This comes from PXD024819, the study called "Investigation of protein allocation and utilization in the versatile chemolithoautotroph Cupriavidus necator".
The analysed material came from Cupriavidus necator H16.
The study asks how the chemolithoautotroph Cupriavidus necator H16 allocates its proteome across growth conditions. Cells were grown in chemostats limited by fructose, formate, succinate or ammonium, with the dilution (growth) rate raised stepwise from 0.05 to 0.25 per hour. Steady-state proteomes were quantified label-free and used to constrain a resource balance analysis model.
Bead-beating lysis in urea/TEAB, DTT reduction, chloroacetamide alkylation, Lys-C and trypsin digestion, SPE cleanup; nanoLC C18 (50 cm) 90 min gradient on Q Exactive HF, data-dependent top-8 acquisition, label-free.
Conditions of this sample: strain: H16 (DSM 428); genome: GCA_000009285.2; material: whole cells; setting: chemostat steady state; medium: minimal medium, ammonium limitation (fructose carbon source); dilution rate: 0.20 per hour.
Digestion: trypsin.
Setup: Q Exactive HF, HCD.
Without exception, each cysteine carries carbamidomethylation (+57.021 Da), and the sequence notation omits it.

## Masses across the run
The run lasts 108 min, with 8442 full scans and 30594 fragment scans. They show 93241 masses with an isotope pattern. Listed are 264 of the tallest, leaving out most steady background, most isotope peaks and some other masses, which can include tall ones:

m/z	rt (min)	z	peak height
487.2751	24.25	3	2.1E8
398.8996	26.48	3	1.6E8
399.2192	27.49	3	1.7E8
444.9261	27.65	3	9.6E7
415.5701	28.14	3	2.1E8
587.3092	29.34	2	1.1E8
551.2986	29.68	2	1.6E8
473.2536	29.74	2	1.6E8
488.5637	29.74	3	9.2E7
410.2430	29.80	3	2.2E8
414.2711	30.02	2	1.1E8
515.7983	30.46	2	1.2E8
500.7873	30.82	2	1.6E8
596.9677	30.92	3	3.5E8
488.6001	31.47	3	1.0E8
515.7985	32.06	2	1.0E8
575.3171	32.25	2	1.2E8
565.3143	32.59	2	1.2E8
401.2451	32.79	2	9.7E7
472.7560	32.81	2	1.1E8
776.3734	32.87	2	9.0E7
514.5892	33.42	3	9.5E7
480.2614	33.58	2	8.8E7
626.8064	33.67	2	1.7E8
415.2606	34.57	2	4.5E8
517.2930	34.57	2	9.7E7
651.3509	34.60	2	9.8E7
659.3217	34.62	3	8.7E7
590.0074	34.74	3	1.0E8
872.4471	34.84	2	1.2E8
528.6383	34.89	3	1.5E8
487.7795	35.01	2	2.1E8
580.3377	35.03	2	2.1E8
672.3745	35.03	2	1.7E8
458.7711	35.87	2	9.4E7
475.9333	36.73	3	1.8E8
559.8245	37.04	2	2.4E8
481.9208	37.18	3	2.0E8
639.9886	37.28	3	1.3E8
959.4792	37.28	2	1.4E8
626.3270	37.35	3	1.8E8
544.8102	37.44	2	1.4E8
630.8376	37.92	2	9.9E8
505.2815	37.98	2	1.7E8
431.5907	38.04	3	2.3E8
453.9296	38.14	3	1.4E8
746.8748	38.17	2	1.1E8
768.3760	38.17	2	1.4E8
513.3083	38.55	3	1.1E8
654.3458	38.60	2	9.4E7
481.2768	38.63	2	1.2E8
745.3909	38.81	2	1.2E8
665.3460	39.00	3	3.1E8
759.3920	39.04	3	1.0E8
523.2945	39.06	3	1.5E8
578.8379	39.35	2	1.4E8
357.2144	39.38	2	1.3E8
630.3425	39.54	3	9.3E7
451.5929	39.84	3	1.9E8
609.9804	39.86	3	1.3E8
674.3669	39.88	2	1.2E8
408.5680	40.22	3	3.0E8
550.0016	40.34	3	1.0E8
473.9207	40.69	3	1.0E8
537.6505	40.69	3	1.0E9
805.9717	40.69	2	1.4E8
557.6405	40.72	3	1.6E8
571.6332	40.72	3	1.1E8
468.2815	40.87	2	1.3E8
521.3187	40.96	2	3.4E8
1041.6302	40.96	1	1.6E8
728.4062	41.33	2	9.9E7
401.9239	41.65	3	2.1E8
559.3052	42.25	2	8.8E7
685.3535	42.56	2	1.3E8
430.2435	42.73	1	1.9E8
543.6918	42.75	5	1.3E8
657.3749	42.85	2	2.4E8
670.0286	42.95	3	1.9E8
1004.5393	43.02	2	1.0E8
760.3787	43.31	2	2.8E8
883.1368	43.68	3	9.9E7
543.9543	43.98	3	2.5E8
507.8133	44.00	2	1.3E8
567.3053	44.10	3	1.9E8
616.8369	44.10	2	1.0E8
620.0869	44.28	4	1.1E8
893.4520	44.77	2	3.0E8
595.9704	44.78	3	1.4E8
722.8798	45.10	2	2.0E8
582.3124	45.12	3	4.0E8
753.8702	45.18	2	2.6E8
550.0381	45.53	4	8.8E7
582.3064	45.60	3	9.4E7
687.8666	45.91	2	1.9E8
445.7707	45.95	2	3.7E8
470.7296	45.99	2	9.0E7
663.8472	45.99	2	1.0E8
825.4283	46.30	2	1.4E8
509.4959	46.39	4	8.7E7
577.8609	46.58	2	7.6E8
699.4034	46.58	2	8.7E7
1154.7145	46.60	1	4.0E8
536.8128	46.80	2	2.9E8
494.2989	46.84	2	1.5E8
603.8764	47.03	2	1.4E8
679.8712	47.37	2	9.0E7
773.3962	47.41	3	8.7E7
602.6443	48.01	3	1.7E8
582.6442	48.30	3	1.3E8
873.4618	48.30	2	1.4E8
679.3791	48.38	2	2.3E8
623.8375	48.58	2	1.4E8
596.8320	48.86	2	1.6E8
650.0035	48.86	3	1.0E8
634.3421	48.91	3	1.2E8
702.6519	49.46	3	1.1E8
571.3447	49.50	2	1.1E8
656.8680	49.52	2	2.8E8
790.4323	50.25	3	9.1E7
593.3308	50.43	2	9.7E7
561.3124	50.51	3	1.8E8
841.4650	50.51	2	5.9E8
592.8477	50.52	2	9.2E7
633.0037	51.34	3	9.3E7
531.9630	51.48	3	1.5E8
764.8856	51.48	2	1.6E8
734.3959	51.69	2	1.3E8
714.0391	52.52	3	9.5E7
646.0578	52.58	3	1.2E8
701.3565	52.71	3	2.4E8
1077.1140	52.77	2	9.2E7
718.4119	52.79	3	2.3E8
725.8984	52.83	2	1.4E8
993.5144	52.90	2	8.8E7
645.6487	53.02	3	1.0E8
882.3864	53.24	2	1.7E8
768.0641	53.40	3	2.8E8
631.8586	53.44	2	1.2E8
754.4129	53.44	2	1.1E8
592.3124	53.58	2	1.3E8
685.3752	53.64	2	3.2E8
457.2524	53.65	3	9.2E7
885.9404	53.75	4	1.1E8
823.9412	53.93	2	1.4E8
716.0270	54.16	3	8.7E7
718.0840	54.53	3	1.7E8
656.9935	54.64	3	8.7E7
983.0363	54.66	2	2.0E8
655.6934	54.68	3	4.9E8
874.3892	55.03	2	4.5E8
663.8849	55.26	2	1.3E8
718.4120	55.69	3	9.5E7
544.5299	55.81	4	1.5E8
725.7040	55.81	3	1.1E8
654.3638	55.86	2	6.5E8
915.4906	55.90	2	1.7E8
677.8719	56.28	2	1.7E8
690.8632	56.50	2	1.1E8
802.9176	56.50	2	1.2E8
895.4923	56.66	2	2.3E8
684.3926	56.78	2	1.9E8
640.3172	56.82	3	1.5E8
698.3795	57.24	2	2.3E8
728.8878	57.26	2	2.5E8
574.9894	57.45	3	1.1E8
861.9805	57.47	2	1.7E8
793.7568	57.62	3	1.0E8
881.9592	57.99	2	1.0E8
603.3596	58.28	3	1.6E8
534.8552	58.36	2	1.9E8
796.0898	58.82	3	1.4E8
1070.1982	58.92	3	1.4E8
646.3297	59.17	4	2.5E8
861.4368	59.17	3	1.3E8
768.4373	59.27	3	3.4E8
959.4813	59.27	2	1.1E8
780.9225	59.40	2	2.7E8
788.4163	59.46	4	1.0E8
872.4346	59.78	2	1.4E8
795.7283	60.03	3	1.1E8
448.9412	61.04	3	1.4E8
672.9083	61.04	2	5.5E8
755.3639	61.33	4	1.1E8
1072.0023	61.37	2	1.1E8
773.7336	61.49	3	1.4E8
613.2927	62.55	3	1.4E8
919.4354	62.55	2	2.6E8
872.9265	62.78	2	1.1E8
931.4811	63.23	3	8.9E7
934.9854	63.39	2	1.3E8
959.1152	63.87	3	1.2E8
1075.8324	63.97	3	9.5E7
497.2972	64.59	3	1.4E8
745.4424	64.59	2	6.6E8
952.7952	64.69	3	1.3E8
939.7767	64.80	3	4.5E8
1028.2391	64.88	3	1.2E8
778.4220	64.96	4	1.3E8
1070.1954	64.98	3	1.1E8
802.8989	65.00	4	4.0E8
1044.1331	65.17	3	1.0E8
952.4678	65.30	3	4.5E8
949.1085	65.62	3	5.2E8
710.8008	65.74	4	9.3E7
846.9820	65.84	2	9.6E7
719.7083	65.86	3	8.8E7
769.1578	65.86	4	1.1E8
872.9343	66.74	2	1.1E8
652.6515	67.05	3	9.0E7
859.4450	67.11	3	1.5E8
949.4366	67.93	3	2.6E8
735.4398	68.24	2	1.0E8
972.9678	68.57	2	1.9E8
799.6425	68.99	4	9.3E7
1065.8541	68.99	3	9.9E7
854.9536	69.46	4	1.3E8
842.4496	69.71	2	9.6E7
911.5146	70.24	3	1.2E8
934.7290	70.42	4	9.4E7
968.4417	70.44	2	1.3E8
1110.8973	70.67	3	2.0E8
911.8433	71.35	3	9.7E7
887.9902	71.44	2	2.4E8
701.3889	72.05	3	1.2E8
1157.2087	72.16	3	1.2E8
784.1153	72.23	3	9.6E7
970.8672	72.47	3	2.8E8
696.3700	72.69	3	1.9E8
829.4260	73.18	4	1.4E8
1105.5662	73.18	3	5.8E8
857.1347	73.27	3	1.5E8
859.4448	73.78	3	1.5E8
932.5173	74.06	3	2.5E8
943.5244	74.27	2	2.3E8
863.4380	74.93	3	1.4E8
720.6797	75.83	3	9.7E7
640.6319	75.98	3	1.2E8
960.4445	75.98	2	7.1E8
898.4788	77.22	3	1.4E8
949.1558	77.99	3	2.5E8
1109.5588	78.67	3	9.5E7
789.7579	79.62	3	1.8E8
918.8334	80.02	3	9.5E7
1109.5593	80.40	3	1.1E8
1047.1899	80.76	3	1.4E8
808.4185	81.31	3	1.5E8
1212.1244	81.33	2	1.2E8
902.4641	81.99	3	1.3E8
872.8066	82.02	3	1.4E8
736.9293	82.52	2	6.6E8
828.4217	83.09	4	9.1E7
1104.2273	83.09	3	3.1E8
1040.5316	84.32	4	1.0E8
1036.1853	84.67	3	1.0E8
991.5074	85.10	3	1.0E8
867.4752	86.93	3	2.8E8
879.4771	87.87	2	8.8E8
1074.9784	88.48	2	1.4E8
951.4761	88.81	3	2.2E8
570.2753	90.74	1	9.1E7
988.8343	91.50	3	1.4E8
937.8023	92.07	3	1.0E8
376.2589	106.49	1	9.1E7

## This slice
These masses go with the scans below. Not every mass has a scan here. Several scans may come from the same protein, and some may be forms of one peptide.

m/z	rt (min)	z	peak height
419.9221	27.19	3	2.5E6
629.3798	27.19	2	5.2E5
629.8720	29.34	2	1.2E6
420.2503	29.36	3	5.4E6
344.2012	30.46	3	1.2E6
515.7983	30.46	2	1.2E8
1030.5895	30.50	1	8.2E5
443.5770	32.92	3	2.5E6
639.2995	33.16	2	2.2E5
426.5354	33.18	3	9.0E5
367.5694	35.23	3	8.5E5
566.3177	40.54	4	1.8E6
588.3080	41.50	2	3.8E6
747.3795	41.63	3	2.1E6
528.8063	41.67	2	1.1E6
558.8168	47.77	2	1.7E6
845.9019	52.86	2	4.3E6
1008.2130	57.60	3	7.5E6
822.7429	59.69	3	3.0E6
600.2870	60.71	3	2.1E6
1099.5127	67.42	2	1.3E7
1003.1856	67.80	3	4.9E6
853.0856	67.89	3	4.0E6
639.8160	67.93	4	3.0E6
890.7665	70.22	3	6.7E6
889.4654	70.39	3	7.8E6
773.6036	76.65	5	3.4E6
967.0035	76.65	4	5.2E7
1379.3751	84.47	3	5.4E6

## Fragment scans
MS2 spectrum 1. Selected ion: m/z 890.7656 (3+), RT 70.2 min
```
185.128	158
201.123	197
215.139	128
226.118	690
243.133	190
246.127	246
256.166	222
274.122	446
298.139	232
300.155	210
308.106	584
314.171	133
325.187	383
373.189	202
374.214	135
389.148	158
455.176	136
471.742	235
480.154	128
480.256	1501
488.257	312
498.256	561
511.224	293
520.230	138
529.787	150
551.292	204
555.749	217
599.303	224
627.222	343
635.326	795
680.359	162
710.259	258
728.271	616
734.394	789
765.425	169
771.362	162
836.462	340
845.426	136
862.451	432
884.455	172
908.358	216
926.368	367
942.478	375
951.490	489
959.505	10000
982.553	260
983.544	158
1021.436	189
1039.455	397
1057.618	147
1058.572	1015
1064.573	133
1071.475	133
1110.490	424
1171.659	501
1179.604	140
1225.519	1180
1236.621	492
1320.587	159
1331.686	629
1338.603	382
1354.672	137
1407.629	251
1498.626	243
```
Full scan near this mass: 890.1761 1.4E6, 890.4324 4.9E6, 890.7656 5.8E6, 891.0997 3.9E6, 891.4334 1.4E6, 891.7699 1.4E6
Peak labels:
959.505,y8
480.256,y8++
1225.519,b11
1058.572,y9
635.326,y5
734.394,y6
226.118,internal PQ
1331.686,y11
728.271,b6
308.106,b2
498.256,internal PTLAD
1171.659,y10
274.122,internal IC
862.451,y7
1110.490,b10
1039.455,b9
325.187,internal VPQ
1338.603,b12
942.478,y8-NH3
926.368,b8
627.222,b5
488.257,y4
710.259,b6-H2O
246.127,internal IC-CO
1498.626,b13
471.742,y8-NH3++
908.358,b8-H2O
300.155,internal TPT
373.189,internal CLV
1021.436,b9-H2O
1320.587,b12-H2O
389.148,internal DIC
185.128,internal LA
529.787,y9++
845.426,y7-NH3
455.176,b3
374.214,y3
215.139,internal TL
480.154,internal CFGD
Plausible peptides:
1. FCFGDTPTLADICLVPQVFNAQR at M+1 (99%)
From: Maleylacetoacetate isomerase (maiA, Q0KEQ8)

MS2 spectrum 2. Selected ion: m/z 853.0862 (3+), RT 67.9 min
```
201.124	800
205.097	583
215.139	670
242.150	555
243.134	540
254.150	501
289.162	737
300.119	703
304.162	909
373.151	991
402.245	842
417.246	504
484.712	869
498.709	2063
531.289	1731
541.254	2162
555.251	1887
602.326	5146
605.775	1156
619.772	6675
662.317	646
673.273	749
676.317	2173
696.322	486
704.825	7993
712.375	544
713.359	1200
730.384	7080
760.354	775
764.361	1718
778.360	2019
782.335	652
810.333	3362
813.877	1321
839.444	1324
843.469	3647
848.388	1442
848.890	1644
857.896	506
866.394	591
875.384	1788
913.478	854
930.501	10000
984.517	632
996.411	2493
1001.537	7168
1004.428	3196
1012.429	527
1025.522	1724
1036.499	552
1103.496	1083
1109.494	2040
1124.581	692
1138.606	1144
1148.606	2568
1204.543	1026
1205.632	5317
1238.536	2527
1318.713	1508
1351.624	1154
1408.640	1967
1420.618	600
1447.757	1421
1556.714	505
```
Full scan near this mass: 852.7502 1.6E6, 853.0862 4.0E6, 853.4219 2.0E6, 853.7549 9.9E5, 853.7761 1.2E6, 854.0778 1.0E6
Peak labels:
930.501,y8
704.825,b11++
1001.537,y9
730.384,y6
619.772,b9++
1205.632,y11
602.326,y5
843.469,y7
810.333,b6
1148.606,y10
1238.536,b9
996.411,b7
676.317,b10++
498.709,b7++
1109.494,b8
778.360,b12++
1408.640,b11
555.251,b8++
531.289,y4
848.890,b14-H2O++ isotope
1318.713,y12
848.388,b14-H2O++
1447.757,y13
813.877,b13++
713.359,y6-NH3
1351.624,b10
373.151,b3
304.162,y2
913.478,y8-NH3
201.124,internal SL
673.273,b5
215.139,internal IE-CO
782.335,a6
984.517,y9-NH3
205.097,internal GF
242.150,internal LQ
712.375,y6-H2O
243.134,internal IE
417.246,y3
Plausible peptides:
1. DAWYHHWIELGFASLQANLER at M+1 (99%)
From: Maleylacetoacetate isomerase (maiA, Q0KEQ8)

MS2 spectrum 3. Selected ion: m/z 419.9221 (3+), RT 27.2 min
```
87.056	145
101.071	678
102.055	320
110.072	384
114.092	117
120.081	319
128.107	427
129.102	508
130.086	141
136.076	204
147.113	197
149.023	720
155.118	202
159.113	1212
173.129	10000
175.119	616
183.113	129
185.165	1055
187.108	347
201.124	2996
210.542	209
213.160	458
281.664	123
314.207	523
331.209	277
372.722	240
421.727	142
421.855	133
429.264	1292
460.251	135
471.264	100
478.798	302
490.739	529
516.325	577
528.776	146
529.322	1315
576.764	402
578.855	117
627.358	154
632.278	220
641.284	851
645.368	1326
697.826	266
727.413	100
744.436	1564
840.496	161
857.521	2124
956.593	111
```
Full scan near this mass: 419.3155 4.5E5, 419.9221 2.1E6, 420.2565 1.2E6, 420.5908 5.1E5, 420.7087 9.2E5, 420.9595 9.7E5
Peak labels:
173.129,a2
201.124,b2
857.521,y7
744.436,y6
645.368,y5
529.322,y9++
429.264,y7++
185.165,internal VL-CO
516.325,y4
314.207,internal TVL
129.102,y1-H2O
213.160,internal VL
102.055,immonium E
478.798,y8++
372.722,y6++
147.113,y1
840.496,y7-NH3
627.358,y5-H2O
87.056,immonium N
130.086,y1-NH3
183.113,b2-H2O
578.855,y10++
956.593,y8
727.413,y6-NH3
Plausible peptides:
1. TVTVLVENRVK (99%)
From: Small ribosomal subunit protein uS17 (rpsQ, Q0K628)

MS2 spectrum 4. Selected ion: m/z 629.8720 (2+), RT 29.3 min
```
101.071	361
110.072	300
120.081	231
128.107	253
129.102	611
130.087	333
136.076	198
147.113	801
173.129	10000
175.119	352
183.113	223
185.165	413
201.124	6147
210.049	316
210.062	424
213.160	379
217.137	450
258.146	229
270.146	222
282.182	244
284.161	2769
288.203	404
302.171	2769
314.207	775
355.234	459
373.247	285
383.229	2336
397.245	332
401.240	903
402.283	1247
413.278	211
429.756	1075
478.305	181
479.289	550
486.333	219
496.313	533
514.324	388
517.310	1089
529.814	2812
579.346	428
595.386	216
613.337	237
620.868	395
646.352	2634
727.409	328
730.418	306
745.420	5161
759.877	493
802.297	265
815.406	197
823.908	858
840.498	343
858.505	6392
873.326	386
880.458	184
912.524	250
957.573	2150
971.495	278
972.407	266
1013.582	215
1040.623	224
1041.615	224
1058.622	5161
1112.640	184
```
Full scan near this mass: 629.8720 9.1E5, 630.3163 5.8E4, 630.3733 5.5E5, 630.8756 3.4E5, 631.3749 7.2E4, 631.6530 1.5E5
Relative to scan 3, the neutral mass is about 0.98 Da heavier. The peaks in common include that scan's b2 and y1. Shifted by that mass, divided by the ion's charge: scan 3's y4 to 517.310, y5 to 646.352, y6 to 745.420, y7 to 858.505, y7++ to 429.756.
Peak labels:
173.129,a2
858.505,y7
201.124,b2
745.420,y6
1058.622,y9
529.814,y9++
284.161,b3-H2O
302.171,b3
646.352,y5
383.229,b4-H2O
957.573,y8
402.283,y3
517.310,y4
429.756,y7++
401.240,b4
147.113,y1
314.207,internal TVL
129.102,y1-H2O
479.289,y8++
496.313,b5-H2O
579.346,y10++
185.165,internal VL-CO
620.868,prec-H2O++
514.324,b5
213.160,internal VL
840.498,y7-H2O
130.087,y1-NH3
727.409,y6-H2O
373.247,a4
183.113,b2-H2O
486.333,a5
595.386,b6-H2O
413.278,internal VTVL
1112.640,b10
Plausible peptides:
1. TVTVLVEN[+0.9840]RVK (99%)
From: Small ribosomal subunit protein uS17 (rpsQ, Q0K628)

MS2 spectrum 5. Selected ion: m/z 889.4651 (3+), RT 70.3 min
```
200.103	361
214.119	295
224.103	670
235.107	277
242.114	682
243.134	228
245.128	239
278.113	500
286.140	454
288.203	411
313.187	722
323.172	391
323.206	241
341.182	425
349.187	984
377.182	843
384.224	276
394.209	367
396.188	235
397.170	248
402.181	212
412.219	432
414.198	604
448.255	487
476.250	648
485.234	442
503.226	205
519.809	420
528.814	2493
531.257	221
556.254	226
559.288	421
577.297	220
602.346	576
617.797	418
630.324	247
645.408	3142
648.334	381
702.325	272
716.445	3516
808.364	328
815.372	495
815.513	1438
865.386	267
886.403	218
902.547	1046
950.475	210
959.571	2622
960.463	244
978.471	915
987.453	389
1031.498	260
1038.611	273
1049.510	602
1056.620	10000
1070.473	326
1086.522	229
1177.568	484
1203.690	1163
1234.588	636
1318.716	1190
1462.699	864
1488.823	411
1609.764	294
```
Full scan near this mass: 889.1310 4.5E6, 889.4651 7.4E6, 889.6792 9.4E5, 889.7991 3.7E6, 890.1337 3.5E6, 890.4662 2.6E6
Peak labels:
1056.620,y10
716.445,y6
645.408,y5
959.571,y9
528.814,y10++
815.513,y7
1318.716,y12
1203.690,y11
902.547,y8
349.187,a4
978.471,b10
1462.699,b15
377.182,b4
313.187,internal LAQ
242.114,internal PGS
224.103,internal PGS-H2O
476.250,b5
1234.588,b13
414.198,internal QGLD
1049.510,b11
602.346,y11++
278.113,b3
448.255,a5
1177.568,b12
286.140,internal GLD
412.219,internal PGSVA
341.182,internal PGSV
559.288,b6-H2O
519.809,y10-H2O++
1488.823,y14
288.203,y2
648.334,b7
200.103,internal AQ
808.364,b8
214.119,internal GGV
1609.764,b16
1038.611,y10-H2O
865.386,b9
1031.498,b11-H2O
630.324,b7-H2O
960.463,b10-H2O
323.206,y5++
245.128,internal FP
577.297,b6
402.181,internal ACGL
950.475,a10
Plausible peptides:
1. YGGVVTACGLAQGLDFPGSVAPFILR at M+1 (99%)
From: Alcohol dehydrogenase (H16_A3330, Q0K6H2)

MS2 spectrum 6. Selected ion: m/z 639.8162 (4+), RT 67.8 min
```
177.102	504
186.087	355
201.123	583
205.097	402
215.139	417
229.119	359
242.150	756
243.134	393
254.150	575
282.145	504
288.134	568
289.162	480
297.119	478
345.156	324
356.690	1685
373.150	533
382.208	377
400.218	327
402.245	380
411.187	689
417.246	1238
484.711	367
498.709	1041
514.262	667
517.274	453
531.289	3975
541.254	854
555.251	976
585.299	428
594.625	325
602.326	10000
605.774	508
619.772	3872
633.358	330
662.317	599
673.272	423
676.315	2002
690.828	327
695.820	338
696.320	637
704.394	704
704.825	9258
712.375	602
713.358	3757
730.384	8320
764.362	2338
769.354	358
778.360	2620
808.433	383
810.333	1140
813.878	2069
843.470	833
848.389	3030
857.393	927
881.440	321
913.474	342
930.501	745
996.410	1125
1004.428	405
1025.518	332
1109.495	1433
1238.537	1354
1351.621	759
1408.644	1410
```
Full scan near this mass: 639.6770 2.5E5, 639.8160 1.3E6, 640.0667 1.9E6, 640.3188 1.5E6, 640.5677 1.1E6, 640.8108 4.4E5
Peak labels:
602.326,y5
704.825,b11++
730.384,y6
531.289,y4
619.772,b9++
713.358,y6-NH3
848.389,b14-H2O++
778.360,b12++
813.878,b13++
676.315,b10++
356.690,y6-H2O++
1109.495,b8
1408.644,b11
1238.537,b9
417.246,y3
810.333,b6
996.410,b7
498.709,b7++
555.251,b8++
857.393,b14++
843.470,y7
1351.621,b10
242.150,internal LQ
930.501,y8
514.262,y4-NH3
712.375,y6-H2O
201.123,internal SL
373.150,b3
177.102,internal GF-CO
585.299,y5-NH3
673.272,b5
215.139,internal IE-CO
205.097,internal GF
243.134,internal IE
769.354,b12-H2O++
186.087,internal AN
913.474,y8-NH3
695.820,b11-H2O++
400.218,y3-NH3
345.156,a3
Plausible peptides:
1. DAWYHHWIELGFASLQANLER (99%)
From: Maleylacetoacetate isomerase (maiA, Q0KEQ8)

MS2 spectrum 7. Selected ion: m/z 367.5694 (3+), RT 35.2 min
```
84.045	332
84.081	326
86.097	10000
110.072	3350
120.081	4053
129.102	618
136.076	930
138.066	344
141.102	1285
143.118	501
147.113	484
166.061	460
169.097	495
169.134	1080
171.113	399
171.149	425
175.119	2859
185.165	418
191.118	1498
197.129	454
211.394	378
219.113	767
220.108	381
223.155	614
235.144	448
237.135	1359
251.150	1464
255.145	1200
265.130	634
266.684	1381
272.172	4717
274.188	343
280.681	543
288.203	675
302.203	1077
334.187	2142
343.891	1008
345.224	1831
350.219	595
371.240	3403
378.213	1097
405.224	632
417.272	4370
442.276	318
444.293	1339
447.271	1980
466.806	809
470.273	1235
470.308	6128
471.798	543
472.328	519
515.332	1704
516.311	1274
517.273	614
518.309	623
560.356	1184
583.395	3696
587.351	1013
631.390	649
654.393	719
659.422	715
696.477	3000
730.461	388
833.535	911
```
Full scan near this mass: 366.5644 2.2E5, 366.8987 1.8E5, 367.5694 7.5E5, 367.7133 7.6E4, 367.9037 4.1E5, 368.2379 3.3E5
Peak labels:
86.097,immonium L/I
470.308,y4
272.172,y2
417.272,y7++
583.395,y5
371.240,y3
110.072,immonium H
696.477,y6
175.119,y1
334.187,internal PVH
447.271,internal PVHL
515.332,y9++
251.150,internal HL
237.135,internal VH
141.102,a2
255.145,y2-NH3
560.356,internal PVHLL
169.134,internal PV-CO
343.891,y9+++
833.535,y7
466.806,y8++
659.422,internal PVHLLV
631.390,b6
405.224,b4
518.309,b5
223.155,internal HL-CO
350.219,internal VHL
169.097,b2
197.129,internal PV
730.461,b7
Plausible peptides:
1. APVHLLVVPR (99%)
From: Diadenosine tetraphosphate (Ap4A) hydrolase or other HIT family hydrolase (H16_A3406, Q0K697)

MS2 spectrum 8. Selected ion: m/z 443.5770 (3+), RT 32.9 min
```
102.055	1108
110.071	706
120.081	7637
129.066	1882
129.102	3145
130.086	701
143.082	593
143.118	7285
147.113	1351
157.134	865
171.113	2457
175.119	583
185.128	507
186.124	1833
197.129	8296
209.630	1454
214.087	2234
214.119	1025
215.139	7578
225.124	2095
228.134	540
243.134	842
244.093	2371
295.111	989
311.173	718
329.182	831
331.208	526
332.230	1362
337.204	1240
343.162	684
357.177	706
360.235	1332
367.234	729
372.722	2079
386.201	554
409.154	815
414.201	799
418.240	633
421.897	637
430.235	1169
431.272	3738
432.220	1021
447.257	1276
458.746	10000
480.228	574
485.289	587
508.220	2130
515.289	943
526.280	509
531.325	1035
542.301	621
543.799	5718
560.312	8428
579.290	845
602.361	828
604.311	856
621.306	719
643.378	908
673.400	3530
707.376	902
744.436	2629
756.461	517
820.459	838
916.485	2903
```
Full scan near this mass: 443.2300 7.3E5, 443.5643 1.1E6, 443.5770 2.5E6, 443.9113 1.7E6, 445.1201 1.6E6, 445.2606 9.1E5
Peak labels:
458.746,y9++
560.312,y5
215.139,a2
143.118,internal IG-CO
543.799,y11++
431.272,y4
673.400,y6
129.102,y1-H2O
916.485,y9
744.436,y7
171.113,internal IG
244.093,internal GDA
225.124,b2-H2O
372.722,y7++
129.066,internal AG
147.113,y1
360.235,y3
337.204,y6++
430.235,y8++
102.055,a1
515.289,y10++
157.134,internal AI-CO
243.134,b2
357.177,internal LGDA
130.086,y1-NH3
343.162,internal GLGD
542.301,y5-H2O
228.134,internal GLG
185.128,internal AI
Plausible peptides:
1. EIGLGDAIEAGRK (99%)
From: Alcohol dehydrogenase (H16_A3330, Q0K6H2)
Likely interfering peptide: FM[+15.9949]NVLM[+15.9949]LDGKK, 3+, precursor 443.23. Ions: b2 295.111, y3 332.230, b3 409.154, y4 447.257, b4 508.220, b5 621.306, y6 707.376, y7 820.459

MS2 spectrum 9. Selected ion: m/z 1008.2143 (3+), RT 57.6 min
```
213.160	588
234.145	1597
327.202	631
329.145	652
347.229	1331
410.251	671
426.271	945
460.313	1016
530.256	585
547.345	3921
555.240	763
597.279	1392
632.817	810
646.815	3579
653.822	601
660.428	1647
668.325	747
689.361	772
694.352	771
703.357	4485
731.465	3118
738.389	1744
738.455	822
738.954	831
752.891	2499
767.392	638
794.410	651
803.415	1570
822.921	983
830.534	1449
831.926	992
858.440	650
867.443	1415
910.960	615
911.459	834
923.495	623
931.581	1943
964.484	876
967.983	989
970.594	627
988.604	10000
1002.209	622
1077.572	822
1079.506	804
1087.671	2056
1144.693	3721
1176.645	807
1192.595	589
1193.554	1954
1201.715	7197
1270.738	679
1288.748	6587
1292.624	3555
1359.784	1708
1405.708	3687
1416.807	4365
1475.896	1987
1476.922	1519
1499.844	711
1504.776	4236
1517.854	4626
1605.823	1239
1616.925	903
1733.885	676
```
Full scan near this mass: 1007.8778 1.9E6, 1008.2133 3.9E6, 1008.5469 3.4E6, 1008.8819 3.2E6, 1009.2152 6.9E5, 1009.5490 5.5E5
Peak labels:
988.604,y10
1201.715,y13
1288.748,y14
1517.854,y17
703.357,b15++
1416.807,y16
1504.776,b16
547.345,y5
1144.693,y12
1405.708,b15
646.815,b14++
1292.624,b14
731.465,y7
752.891,b16++
1087.671,y11
1193.554,b13
931.581,y9
738.389,b8
1359.784,y15
660.428,y6
234.145,y2
803.415,b17++
830.534,y8
867.443,b19++
597.279,b13++
347.229,y3
1605.823,b17
460.313,y4
831.926,b18++
967.983,b22++
822.921,b18-H2O++
1616.925,y18
911.459,b20++ isotope
694.352,b15-H2O++
555.240,internal PGDGEV
1499.844,y17-H2O
1270.738,y14-H2O
1733.885,b19
410.251,internal GPVR
329.145,b4
794.410,b17-H2O++
858.440,b19-H2O++
970.594,y10-H2O
1002.209,prec-NH3+++
910.960,b20++
213.160,internal VL
Plausible peptides:
1. GGVDGPVRPGDGEVLVTGASGGVGTVAISLLSK at M+1 (99%)
From: Alcohol dehydrogenase (H16_A3330, Q0K6H2)

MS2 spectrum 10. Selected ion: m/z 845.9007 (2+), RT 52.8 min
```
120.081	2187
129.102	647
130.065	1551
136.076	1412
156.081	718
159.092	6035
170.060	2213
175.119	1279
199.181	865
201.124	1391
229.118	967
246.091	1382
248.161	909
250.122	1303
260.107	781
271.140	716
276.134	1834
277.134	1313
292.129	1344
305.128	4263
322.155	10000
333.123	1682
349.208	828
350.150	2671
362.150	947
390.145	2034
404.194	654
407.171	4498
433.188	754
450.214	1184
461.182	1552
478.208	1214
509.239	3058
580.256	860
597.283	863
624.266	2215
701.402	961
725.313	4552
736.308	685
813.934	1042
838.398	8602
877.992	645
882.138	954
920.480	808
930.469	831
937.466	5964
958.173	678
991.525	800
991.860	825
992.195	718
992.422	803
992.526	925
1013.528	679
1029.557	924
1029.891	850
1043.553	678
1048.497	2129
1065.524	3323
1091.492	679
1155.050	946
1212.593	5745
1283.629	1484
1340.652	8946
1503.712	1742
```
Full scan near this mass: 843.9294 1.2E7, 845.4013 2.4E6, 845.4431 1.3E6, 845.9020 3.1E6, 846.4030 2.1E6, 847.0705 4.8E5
Peak labels:
322.155,a2
1340.652,y12
838.398,y7
159.092,immonium W
937.466,y8
1212.593,y10
725.313,y6
407.171,b3
1065.524,y9
509.239,y4
350.150,b2
624.266,y5
120.081,immonium F
1048.497,y9-NH3
276.134,internal FQ
1503.712,y13
1283.629,y11
136.076,immonium Y
292.129,internal YGA
478.208,b4
450.214,a4
248.161,y2
349.208,y3
736.308,b6-NH3
404.194,internal GAFQ
129.102,y1-H2O
Plausible peptides:
1. WYGAFQVLTDCTTK at M+1 (99%)
From: ABC-type transporter, ATPase component: PAAT family (H16_A0475, Q0KEE6)

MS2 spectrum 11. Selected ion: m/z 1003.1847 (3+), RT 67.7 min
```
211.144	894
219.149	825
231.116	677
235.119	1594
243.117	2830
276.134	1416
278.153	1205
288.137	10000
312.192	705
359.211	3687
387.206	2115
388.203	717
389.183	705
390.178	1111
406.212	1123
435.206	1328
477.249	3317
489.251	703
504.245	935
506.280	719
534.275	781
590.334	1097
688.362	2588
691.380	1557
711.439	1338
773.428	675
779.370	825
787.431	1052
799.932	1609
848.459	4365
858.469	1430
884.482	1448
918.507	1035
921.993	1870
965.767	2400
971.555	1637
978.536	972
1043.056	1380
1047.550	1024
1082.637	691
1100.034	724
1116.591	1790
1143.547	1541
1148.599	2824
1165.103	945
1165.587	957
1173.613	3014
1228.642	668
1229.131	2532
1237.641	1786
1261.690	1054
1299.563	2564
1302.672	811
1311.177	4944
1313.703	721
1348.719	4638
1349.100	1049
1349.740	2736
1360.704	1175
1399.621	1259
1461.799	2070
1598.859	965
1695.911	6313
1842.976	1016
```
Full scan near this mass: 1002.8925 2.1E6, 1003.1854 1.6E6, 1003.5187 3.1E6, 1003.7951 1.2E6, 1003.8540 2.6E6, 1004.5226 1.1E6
Peak labels:
288.137,b3
1695.911,y15
1311.177,y22++
1348.719,y12
848.459,y15++
359.211,a4
477.249,y4
1173.613,y20++
1148.599,y10
1229.131,y21-NH3++
387.206,b4
1461.799,y13
921.993,y16++
1116.591,y19++
1237.641,y21++
799.932,y14++
235.119,internal PH
691.380,y6
276.134,internal FQ
1043.056,y18++
435.206,internal GMVF
278.153,y2
1360.704,y23++
406.212,y3
390.178,internal FQN
590.334,y5
1261.690,y11
787.431,y7-NH3
918.507,y8
1047.550,y9
1842.976,y16
978.536,y17++
1598.859,y14
1165.103,y20-NH3++
504.245,internal NFEL
1302.672,y22-NH3++
534.275,b5
506.280,a5
388.203,y3-H2O
389.183,y3-NH3
231.116,internal MV
1228.642,y21-H2O++
Plausible peptides:
1. VGMVFQNFELFPHLSITENLTIAQMK (99%)
From: ABC-type transporter, ATPase component: PAAT family (H16_A0475, Q0KEE6)

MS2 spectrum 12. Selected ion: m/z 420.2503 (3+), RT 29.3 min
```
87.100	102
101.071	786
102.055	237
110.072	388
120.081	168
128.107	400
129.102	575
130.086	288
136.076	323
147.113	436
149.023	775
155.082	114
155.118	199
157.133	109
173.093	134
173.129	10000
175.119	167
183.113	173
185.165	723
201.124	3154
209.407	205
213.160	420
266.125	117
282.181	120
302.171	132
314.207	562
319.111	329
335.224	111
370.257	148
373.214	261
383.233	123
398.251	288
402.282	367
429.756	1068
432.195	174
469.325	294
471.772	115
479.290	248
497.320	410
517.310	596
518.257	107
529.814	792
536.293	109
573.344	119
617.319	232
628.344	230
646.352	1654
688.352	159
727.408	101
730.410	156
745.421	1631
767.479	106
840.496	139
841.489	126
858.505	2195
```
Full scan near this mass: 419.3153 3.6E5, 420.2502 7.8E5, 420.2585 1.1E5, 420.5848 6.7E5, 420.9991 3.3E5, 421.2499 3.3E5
The same neutral mass as scan 4, in a different charge state and at about the same time. Recurring here: that scan's y3, y4, y5, y6, y7, y7++, y8++ and y9++.
Peak labels:
173.129,a2
201.124,b2
858.505,y7
646.352,y5
745.421,y6
429.756,y7++
529.814,y9++
185.165,internal VL-CO
517.310,y4
129.102,y1-H2O
314.207,internal TVL
147.113,y1
213.160,internal VL
402.282,y3
130.086,y1-NH3
373.214,y6++
479.290,y8++
102.055,immonium E
628.344,y5-H2O
183.113,b2-H2O
840.496,y7-H2O
302.171,b3
383.233,b4-H2O
727.408,y6-H2O
Plausible peptides:
1. TVTVLVEN[+0.9840]RVK (99%)
From: Small ribosomal subunit protein uS17 (rpsQ, Q0K628)

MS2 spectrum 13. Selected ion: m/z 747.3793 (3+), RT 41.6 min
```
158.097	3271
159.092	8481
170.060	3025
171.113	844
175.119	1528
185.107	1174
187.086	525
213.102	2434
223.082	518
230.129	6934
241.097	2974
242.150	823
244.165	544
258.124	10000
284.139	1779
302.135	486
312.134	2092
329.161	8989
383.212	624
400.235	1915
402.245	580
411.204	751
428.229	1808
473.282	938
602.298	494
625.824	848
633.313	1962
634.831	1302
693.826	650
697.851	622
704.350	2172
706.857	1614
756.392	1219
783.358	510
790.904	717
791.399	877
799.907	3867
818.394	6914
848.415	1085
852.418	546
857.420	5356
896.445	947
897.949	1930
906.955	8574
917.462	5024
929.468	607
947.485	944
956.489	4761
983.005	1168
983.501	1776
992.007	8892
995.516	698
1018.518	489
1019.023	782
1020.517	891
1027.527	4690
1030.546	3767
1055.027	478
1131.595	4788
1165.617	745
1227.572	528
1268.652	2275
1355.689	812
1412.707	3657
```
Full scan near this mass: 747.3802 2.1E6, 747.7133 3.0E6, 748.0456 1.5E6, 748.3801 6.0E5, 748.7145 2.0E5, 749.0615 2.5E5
Peak labels:
258.124,b2
329.161,b3
992.007,y19++
906.955,y17++
159.092,immonium W
230.129,a2
818.394,y7
857.420,y16++
917.462,y8
1131.595,y10
956.489,y18++
1027.527,y20++
799.907,y15++
1030.546,y9
1412.707,y13
1268.652,y11
704.350,y6
633.313,y5
897.949,y17-H2O++
400.235,a4
428.229,b4
983.501,y19-NH3++
706.857,y13++
175.119,y1
634.831,y11++
756.392,y14++
983.005,y19-H2O++
848.415,y16-H2O++
947.485,y18-H2O++
473.282,y4
791.399,y15-NH3++
625.824,y11-H2O++
171.113,internal AV
242.150,internal AAV
1355.689,y12
1019.023,y20-H2O++ isotope
790.904,y15-H2O++
697.851,y13-H2O++
402.245,y3
1018.518,y20-H2O++
302.135,internal VDS
Plausible peptides:
1. WAAVVDSVGSHTLVNACAQVR (99%)
From: Alcohol dehydrogenase (H16_A3330, Q0K6H2)

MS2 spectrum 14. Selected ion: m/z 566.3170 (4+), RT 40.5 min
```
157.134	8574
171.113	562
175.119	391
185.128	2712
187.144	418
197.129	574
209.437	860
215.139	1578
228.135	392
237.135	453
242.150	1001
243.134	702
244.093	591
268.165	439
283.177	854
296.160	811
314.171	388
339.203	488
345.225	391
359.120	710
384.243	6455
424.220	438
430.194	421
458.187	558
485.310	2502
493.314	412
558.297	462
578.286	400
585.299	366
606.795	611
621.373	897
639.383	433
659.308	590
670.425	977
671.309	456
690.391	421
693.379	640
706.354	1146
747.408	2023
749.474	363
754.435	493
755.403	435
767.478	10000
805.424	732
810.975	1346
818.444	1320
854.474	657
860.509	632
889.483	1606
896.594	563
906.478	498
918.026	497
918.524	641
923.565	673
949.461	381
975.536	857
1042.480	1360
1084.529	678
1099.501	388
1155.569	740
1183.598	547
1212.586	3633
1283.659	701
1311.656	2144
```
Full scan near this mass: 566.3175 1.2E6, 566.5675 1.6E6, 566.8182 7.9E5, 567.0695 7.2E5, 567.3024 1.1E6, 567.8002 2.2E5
Peak labels:
767.478,y7
157.134,a2
384.243,y7++
185.128,b2
485.310,y4
889.483,b18++
215.139,internal EL-CO
810.975,y15++
242.150,b3
670.425,y6
621.373,internal PGKPLQ
975.536,y18++
283.177,internal PGK
296.160,internal AEL-H2O
359.120,internal GADD
243.134,internal EL
923.565,y9
918.524,y17++ isotope
693.379,y20+++
860.509,y16++
244.093,internal GAD
197.129,internal VP
171.113,internal LG
918.026,y17++
754.435,y14++
339.203,internal PLQ
493.314,internal PGKPL
314.171,internal AEL
Plausible peptides:
1. ALGADDVIDRAELGVPGKPLQK (99%)
From: Alcohol dehydrogenase (H16_A3330, Q0K6H2)

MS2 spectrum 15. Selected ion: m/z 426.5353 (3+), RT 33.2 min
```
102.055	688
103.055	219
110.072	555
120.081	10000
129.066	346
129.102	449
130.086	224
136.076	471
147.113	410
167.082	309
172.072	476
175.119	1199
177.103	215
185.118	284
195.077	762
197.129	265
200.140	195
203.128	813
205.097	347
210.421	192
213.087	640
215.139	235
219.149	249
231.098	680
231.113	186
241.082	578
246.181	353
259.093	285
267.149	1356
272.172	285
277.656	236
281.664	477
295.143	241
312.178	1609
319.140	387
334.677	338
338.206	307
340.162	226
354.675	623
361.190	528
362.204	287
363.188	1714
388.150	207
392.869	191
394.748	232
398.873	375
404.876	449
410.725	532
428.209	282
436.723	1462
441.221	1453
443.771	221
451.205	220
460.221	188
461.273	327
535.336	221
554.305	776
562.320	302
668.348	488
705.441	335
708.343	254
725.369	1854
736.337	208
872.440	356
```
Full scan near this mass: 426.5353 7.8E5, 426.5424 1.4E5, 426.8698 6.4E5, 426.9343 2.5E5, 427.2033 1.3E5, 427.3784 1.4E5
Peak labels:
120.081,immonium F
725.369,y6
363.188,y6++
312.178,y2
436.723,y7++
441.221,y3
267.149,internal FF-CO
175.119,y1
554.305,y4
102.055,a1
231.098,a2
354.675,y6-NH3++
241.082,b2-H2O
110.072,immonium H
668.348,y5
172.072,internal GN
319.140,internal FGN
872.440,y7
205.097,internal FG
334.677,y5++
259.093,b2
428.209,y7-NH3++
708.343,y6-NH3
295.143,internal FF
277.656,y4++
177.103,internal FG-CO
388.150,b3-H2O
Plausible peptides:
1. EEFFGNIEHR (99%)
From: ABC-type transporter, ATPase component: PAAT family (H16_A0475, Q0KEE6)

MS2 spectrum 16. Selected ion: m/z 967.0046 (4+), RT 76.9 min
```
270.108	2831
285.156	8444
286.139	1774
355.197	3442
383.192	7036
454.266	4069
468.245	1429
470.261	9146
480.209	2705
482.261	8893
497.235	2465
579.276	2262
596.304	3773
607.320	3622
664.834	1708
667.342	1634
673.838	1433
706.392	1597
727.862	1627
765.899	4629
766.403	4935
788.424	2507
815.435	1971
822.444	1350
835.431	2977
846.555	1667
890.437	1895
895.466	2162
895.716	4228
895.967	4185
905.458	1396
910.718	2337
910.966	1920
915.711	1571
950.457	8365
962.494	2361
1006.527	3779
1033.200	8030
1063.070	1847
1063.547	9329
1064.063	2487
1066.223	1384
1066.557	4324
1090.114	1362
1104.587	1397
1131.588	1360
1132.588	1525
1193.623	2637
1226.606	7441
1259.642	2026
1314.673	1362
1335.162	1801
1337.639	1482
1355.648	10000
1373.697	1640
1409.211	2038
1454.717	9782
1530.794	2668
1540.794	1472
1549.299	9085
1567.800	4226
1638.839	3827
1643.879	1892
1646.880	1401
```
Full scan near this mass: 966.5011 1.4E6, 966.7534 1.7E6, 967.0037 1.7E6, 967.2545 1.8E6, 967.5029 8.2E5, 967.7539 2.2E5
Peak labels:
1355.648,y11
1454.717,y12
1063.547,y9
470.261,y4
1549.299,y28++
482.261,internal PDGLV
285.156,b3
950.457,y8
1033.200,y28+++
1226.606,y10
383.192,internal PDGL
766.403,b8
1066.557,y29+++ isotope
895.716,y33++++ isotope
1567.800,y13
895.967,y33++++ 2nd isotope
1638.839,y14
607.320,y5
355.197,y3-H2O
835.431,y7
270.108,internal PDG
480.209,b5-NH3
1193.623,y33+++
497.235,b5
895.466,y33++++
815.435,y21+++
286.139,internal DGL
667.342,b7
727.862,y12++
706.392,y6
1337.639,y11-H2O
1540.794,y28-NH3++
468.245,internal PALAD
1104.587,y19++
1066.223,y29+++
Plausible peptides:
1. AVNPDGLVPALADGEHVLQQSLAIVEYLDEVHPEPK at M+2 (90%)
From: Maleylacetoacetate isomerase (maiA, Q0KEQ8)

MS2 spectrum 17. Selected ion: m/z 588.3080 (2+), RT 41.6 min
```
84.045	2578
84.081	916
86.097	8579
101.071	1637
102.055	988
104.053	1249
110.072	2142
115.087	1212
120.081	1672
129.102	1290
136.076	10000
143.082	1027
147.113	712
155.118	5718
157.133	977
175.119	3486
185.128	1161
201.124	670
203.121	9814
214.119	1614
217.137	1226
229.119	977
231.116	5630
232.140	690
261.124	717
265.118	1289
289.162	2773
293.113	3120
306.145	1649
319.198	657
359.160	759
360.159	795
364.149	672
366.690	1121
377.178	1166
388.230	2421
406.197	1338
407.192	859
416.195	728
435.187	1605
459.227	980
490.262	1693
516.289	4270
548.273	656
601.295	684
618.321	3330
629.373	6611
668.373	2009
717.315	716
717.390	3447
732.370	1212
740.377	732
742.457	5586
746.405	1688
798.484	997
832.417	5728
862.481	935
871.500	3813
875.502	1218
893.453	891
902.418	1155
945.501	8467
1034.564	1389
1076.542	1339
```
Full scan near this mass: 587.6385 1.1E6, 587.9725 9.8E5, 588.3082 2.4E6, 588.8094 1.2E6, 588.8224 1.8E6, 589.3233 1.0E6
Peak labels:
203.121,a2
86.097,immonium L/I
945.501,y8
832.417,y7
231.116,b2
175.119,y1
717.390,y6
618.321,y5
84.045,immonium Q-NH3
490.262,y4
101.071,immonium Q
1076.542,y9
104.053,immonium M
377.178,y3
459.227,b4
360.159,internal MLD
601.295,y5-NH3
Plausible peptides:
1. VMLDVQLSDR (99%)
From: Chromosome partitioning protein ParB (parB3, Q0K5B4)
Likely interfering peptide: AAYELLQVGGR, 2+, precursor 588.82. Ions: b2 143.082, y2 232.140, y3 289.162, b3 306.145, y4 388.230, b4 435.187, y5 516.289, b5 548.273, y6 629.373, y7 742.457, y8 871.500, y9 1034.564

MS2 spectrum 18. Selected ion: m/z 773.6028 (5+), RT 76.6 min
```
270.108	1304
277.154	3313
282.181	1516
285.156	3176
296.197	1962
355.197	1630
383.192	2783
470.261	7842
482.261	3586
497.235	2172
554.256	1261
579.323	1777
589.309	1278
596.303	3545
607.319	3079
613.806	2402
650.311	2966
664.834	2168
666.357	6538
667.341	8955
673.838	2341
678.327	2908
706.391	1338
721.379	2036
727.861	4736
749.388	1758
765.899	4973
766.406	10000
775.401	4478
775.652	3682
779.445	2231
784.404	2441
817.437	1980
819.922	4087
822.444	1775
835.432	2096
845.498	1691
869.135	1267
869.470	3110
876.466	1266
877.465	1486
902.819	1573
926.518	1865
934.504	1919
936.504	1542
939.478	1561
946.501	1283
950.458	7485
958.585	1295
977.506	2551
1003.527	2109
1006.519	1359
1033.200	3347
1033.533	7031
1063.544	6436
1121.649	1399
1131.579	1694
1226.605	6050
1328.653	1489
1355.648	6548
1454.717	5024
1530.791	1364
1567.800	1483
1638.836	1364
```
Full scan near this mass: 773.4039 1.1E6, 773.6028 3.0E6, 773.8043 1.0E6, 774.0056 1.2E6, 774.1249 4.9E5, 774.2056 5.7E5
Peak labels:
766.406,b8
667.341,b7
470.261,y4
950.458,y8
1033.533,y28+++ isotope
1355.648,y11
1063.544,y9
1226.605,y10
1454.717,y12
727.861,y12++
775.401,y13-H2O++
819.922,y14++
482.261,internal PDGLV
1033.200,y28+++
277.154,internal YL
285.156,b3
607.319,y5
650.311,b7-NH3
678.327,y11++
383.192,internal PDGL
784.404,y13++
613.806,y10++
497.235,b5
835.432,y7
934.504,b10
749.388,b8-NH3
355.197,y3-H2O
939.478,y25+++
282.181,internal PAL
1567.800,y13
1638.836,y14
706.391,y6
270.108,internal PDG
589.309,y5-H2O
876.466,y15++
554.256,b6
Plausible peptides:
1. AVNPDGLVPALADGEHVLQQSLAIVEYLDEVHPEPK at M+1 (98%)
From: Maleylacetoacetate isomerase (maiA, Q0KEQ8)

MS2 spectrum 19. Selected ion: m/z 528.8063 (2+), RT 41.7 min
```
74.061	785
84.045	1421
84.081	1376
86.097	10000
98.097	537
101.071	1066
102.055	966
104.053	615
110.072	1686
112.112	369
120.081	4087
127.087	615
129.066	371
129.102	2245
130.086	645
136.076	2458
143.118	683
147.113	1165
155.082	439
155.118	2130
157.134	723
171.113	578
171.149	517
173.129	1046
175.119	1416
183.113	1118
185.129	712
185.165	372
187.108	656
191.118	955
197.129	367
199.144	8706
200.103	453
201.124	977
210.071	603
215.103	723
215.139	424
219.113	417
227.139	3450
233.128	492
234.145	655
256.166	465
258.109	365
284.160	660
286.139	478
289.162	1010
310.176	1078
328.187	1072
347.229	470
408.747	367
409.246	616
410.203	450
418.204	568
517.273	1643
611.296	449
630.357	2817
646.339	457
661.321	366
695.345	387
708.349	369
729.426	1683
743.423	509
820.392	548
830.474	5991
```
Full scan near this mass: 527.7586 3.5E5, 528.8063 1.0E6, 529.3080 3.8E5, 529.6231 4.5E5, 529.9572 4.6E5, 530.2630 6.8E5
Peak labels:
86.097,immonium L/I
199.144,a2
830.474,y7
227.139,b2
630.357,y5
729.426,y6
517.273,y4
84.045,immonium E-H2O
175.119,y1
183.113,internal VT-H2O
310.176,b3-H2O
328.187,b3
173.129,internal VT-CO
289.162,y2
201.124,internal VT
102.055,immonium E
74.061,immonium T
409.246,b4-H2O
418.204,y3
Plausible peptides:
1. [+26.0157]-TVTVLVENR (65%)
From: Small ribosomal subunit protein uS17 (rpsQ, Q0K628), if the peptide is right

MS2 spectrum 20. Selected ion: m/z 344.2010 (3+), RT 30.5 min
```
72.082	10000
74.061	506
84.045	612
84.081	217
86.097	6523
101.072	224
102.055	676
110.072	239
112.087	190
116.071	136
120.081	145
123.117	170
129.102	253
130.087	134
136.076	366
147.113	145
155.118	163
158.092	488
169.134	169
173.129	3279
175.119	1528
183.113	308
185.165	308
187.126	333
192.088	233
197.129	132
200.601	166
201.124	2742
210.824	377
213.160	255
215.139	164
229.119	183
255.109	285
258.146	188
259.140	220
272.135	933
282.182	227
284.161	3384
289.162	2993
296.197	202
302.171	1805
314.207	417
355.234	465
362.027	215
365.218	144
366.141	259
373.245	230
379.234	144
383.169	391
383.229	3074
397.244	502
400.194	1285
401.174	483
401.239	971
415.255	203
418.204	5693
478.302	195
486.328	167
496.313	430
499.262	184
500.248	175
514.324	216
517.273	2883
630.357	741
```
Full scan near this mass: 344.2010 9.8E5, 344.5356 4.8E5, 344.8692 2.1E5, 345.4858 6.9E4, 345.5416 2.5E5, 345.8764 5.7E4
Against scan 3, this peptide measures about 227.16 Da lighter. Recurring here: that scan's b2. Shifted by that mass, divided by the ion's charge: scan 3's y4 to 289.162 (y2 here), y5 to 418.204 (y3 here), y6 to 517.273 (y4 here), y6++ to 259.140 (y4++ here), y7 to 630.357 (y5 here).
Peak labels:
72.082,immonium V
86.097,immonium L/I
418.204,y3
284.161,b3-H2O
173.129,a2
383.229,b4-H2O
289.162,y2
517.273,y4
201.124,b2
302.171,b3
175.119,y1
400.194,y3-H2O
401.239,b4
272.135,y2-NH3
630.357,y5
102.055,immonium E
84.045,immonium E-H2O
74.061,a1
158.092,y1-NH3
401.174,y3-NH3
496.313,b5-H2O
314.207,internal TVL
183.113,b2-H2O
185.165,internal VL-CO
213.160,internal VL
373.245,a4
259.140,y4++
514.324,b5
296.197,internal TVL-H2O
112.087,immonium R-NH3
499.262,y4-H2O
229.119,internal VE
500.248,y4-NH3
486.328,a5
200.601,y3-H2O++
365.218,y6++
Plausible peptides:
1. TVTVLVENR (99%)
From: Small ribosomal subunit protein uS17 (rpsQ, Q0K628)

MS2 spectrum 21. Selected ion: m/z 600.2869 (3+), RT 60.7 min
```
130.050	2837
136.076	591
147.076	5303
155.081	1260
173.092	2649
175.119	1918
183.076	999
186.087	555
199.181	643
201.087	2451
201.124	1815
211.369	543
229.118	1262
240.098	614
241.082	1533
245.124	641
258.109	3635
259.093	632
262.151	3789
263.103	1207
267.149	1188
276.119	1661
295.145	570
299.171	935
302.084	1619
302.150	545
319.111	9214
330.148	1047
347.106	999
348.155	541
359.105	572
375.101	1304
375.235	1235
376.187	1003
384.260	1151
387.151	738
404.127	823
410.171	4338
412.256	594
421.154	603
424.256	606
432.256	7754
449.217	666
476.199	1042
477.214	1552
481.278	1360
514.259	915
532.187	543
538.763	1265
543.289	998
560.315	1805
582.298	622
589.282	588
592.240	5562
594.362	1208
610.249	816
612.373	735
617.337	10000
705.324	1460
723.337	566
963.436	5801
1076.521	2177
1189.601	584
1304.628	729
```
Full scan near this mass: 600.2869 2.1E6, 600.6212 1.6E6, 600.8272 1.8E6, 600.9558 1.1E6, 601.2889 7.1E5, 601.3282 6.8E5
Peak labels: -
Plausible peptides: none found

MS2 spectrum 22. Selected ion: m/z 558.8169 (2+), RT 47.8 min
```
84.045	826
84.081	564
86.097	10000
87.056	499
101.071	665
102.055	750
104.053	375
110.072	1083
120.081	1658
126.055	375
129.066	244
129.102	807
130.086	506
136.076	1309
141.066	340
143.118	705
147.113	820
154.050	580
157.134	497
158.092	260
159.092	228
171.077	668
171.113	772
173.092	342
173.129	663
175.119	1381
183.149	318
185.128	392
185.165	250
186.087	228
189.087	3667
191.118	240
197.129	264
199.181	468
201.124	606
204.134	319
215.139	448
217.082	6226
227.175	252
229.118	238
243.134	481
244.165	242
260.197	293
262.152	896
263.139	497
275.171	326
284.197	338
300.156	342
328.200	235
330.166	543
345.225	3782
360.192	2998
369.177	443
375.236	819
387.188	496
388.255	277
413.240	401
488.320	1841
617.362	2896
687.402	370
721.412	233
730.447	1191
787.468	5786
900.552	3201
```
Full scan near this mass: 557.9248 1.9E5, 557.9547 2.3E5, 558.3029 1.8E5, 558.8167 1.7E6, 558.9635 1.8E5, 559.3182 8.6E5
Peak labels:
86.097,immonium L/I
217.082,b2
787.468,y7
189.087,a2
900.552,y8
617.362,y5
488.320,y4
175.119,y1
730.447,y6
262.152,y2
84.045,immonium E-H2O
375.236,y3
171.113,internal LG
102.055,immonium E
143.118,internal LG-CO
173.129,internal IS-CO
201.124,internal IS
330.166,b3
387.188,b4
243.134,internal EL
199.181,internal LI-CO
215.139,internal EL-CO
369.177,b4-H2O
413.240,internal ELGL
300.156,internal ELG
284.197,internal LGL
158.092,y1-NH3
227.175,internal LI
Plausible peptides:
1. SELGLELISR (99%)
From: HPr kinase/phosphorylase (hprK, Q0KEN8)

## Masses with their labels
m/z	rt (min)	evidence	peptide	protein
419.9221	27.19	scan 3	TVTVLVENRVK	rpsQ
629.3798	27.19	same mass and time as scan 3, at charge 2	TVTVLVENRVK	rpsQ
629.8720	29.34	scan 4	TVTVLVEN[+0.9840]RVK	rpsQ
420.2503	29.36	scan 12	TVTVLVEN[+0.9840]RVK	rpsQ
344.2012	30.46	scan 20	TVTVLVENR	rpsQ
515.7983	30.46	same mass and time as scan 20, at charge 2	TVTVLVENR	rpsQ
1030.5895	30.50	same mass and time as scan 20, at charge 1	TVTVLVENR	rpsQ
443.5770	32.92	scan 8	EIGLGDAIEAGRK	Alcohol dehydrogenase (Q0K6H2)
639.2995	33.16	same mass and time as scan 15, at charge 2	EEFFGNIEHR	ABC-type transporter, ATPase component: PAAT family (Q0KEE6)
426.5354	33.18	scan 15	EEFFGNIEHR	ABC-type transporter, ATPase component: PAAT family (Q0KEE6)
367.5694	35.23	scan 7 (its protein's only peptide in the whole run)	APVHLLVVPR	Diadenosine tetraphosphate (Ap4A) hydrolase or other HIT family hydrolase (Q0K697) (rests on one peptide)
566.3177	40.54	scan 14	ALGADDVIDRAELGVPGKPLQK	Alcohol dehydrogenase (Q0K6H2)
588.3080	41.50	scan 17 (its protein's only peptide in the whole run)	VMLDVQLSDR	parB3 (rests on one peptide)
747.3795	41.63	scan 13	WAAVVDSVGSHTLVNACAQVR	Alcohol dehydrogenase (Q0K6H2)
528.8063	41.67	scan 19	[+26.0157]-TVTVLVENR (uncertain)	rpsQ, if the peptide is right
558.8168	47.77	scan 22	SELGLELISR	hprK
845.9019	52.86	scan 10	WYGAFQVLTDCTTK at M+1	ABC-type transporter, ATPase component: PAAT family (Q0KEE6)
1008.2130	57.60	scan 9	GGVDGPVRPGDGEVLVTGASGGVGTVAISLLSK at M+1	Alcohol dehydrogenase (Q0K6H2)
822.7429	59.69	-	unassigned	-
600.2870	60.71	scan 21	unassigned	-
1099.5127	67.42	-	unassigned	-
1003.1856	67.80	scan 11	VGMVFQNFELFPHLSITENLTIAQMK	ABC-type transporter, ATPase component: PAAT family (Q0KEE6)
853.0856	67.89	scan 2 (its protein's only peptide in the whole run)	DAWYHHWIELGFASLQANLER at M+1	maiA (rests on one peptide)
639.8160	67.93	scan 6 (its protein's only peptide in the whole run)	DAWYHHWIELGFASLQANLER	maiA (rests on one peptide)
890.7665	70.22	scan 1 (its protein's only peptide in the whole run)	FCFGDTPTLADICLVPQVFNAQR at M+1	maiA (rests on one peptide)
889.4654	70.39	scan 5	YGGVVTACGLAQGLDFPGSVAPFILR at M+1	Alcohol dehydrogenase (Q0K6H2)
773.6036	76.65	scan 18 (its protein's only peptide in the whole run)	AVNPDGLVPALADGEHVLQQSLAIVEYLDEVHPEPK at M+1	maiA (rests on one peptide)
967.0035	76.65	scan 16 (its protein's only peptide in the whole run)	AVNPDGLVPALADGEHVLQQSLAIVEYLDEVHPEPK at M+2	maiA (rests on one peptide)
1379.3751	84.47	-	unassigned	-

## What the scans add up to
- Scans 1, 2, 6, 16 and 18: 3 peptides of Maleylacetoacetate isomerase (maiA, Q0KEQ8). These scans cover residues 48-83, 130-150 and 157-179 of its 215 residues.
- Scans 3, 4, 12 and 20: 2 peptides of Small ribosomal subunit protein uS17 (rpsQ, Q0K628). These scans cover residues 27-37 of its 92 residues. Scan 19 may belong here too.
- Scans 5, 8, 9, 13 and 14: 5 peptides of Alcohol dehydrogenase (H16_A3330, Q0K6H2). These scans cover residues 144-176, 196-217, 220-266 and 305-317 of its 334 residues.
- Scans 10, 11 and 15: 3 peptides of ABC-type transporter, ATPase component: PAAT family (H16_A0475, Q0KEE6). These scans cover residues 10-23, 79-104 and 221-230 of its 244 residues.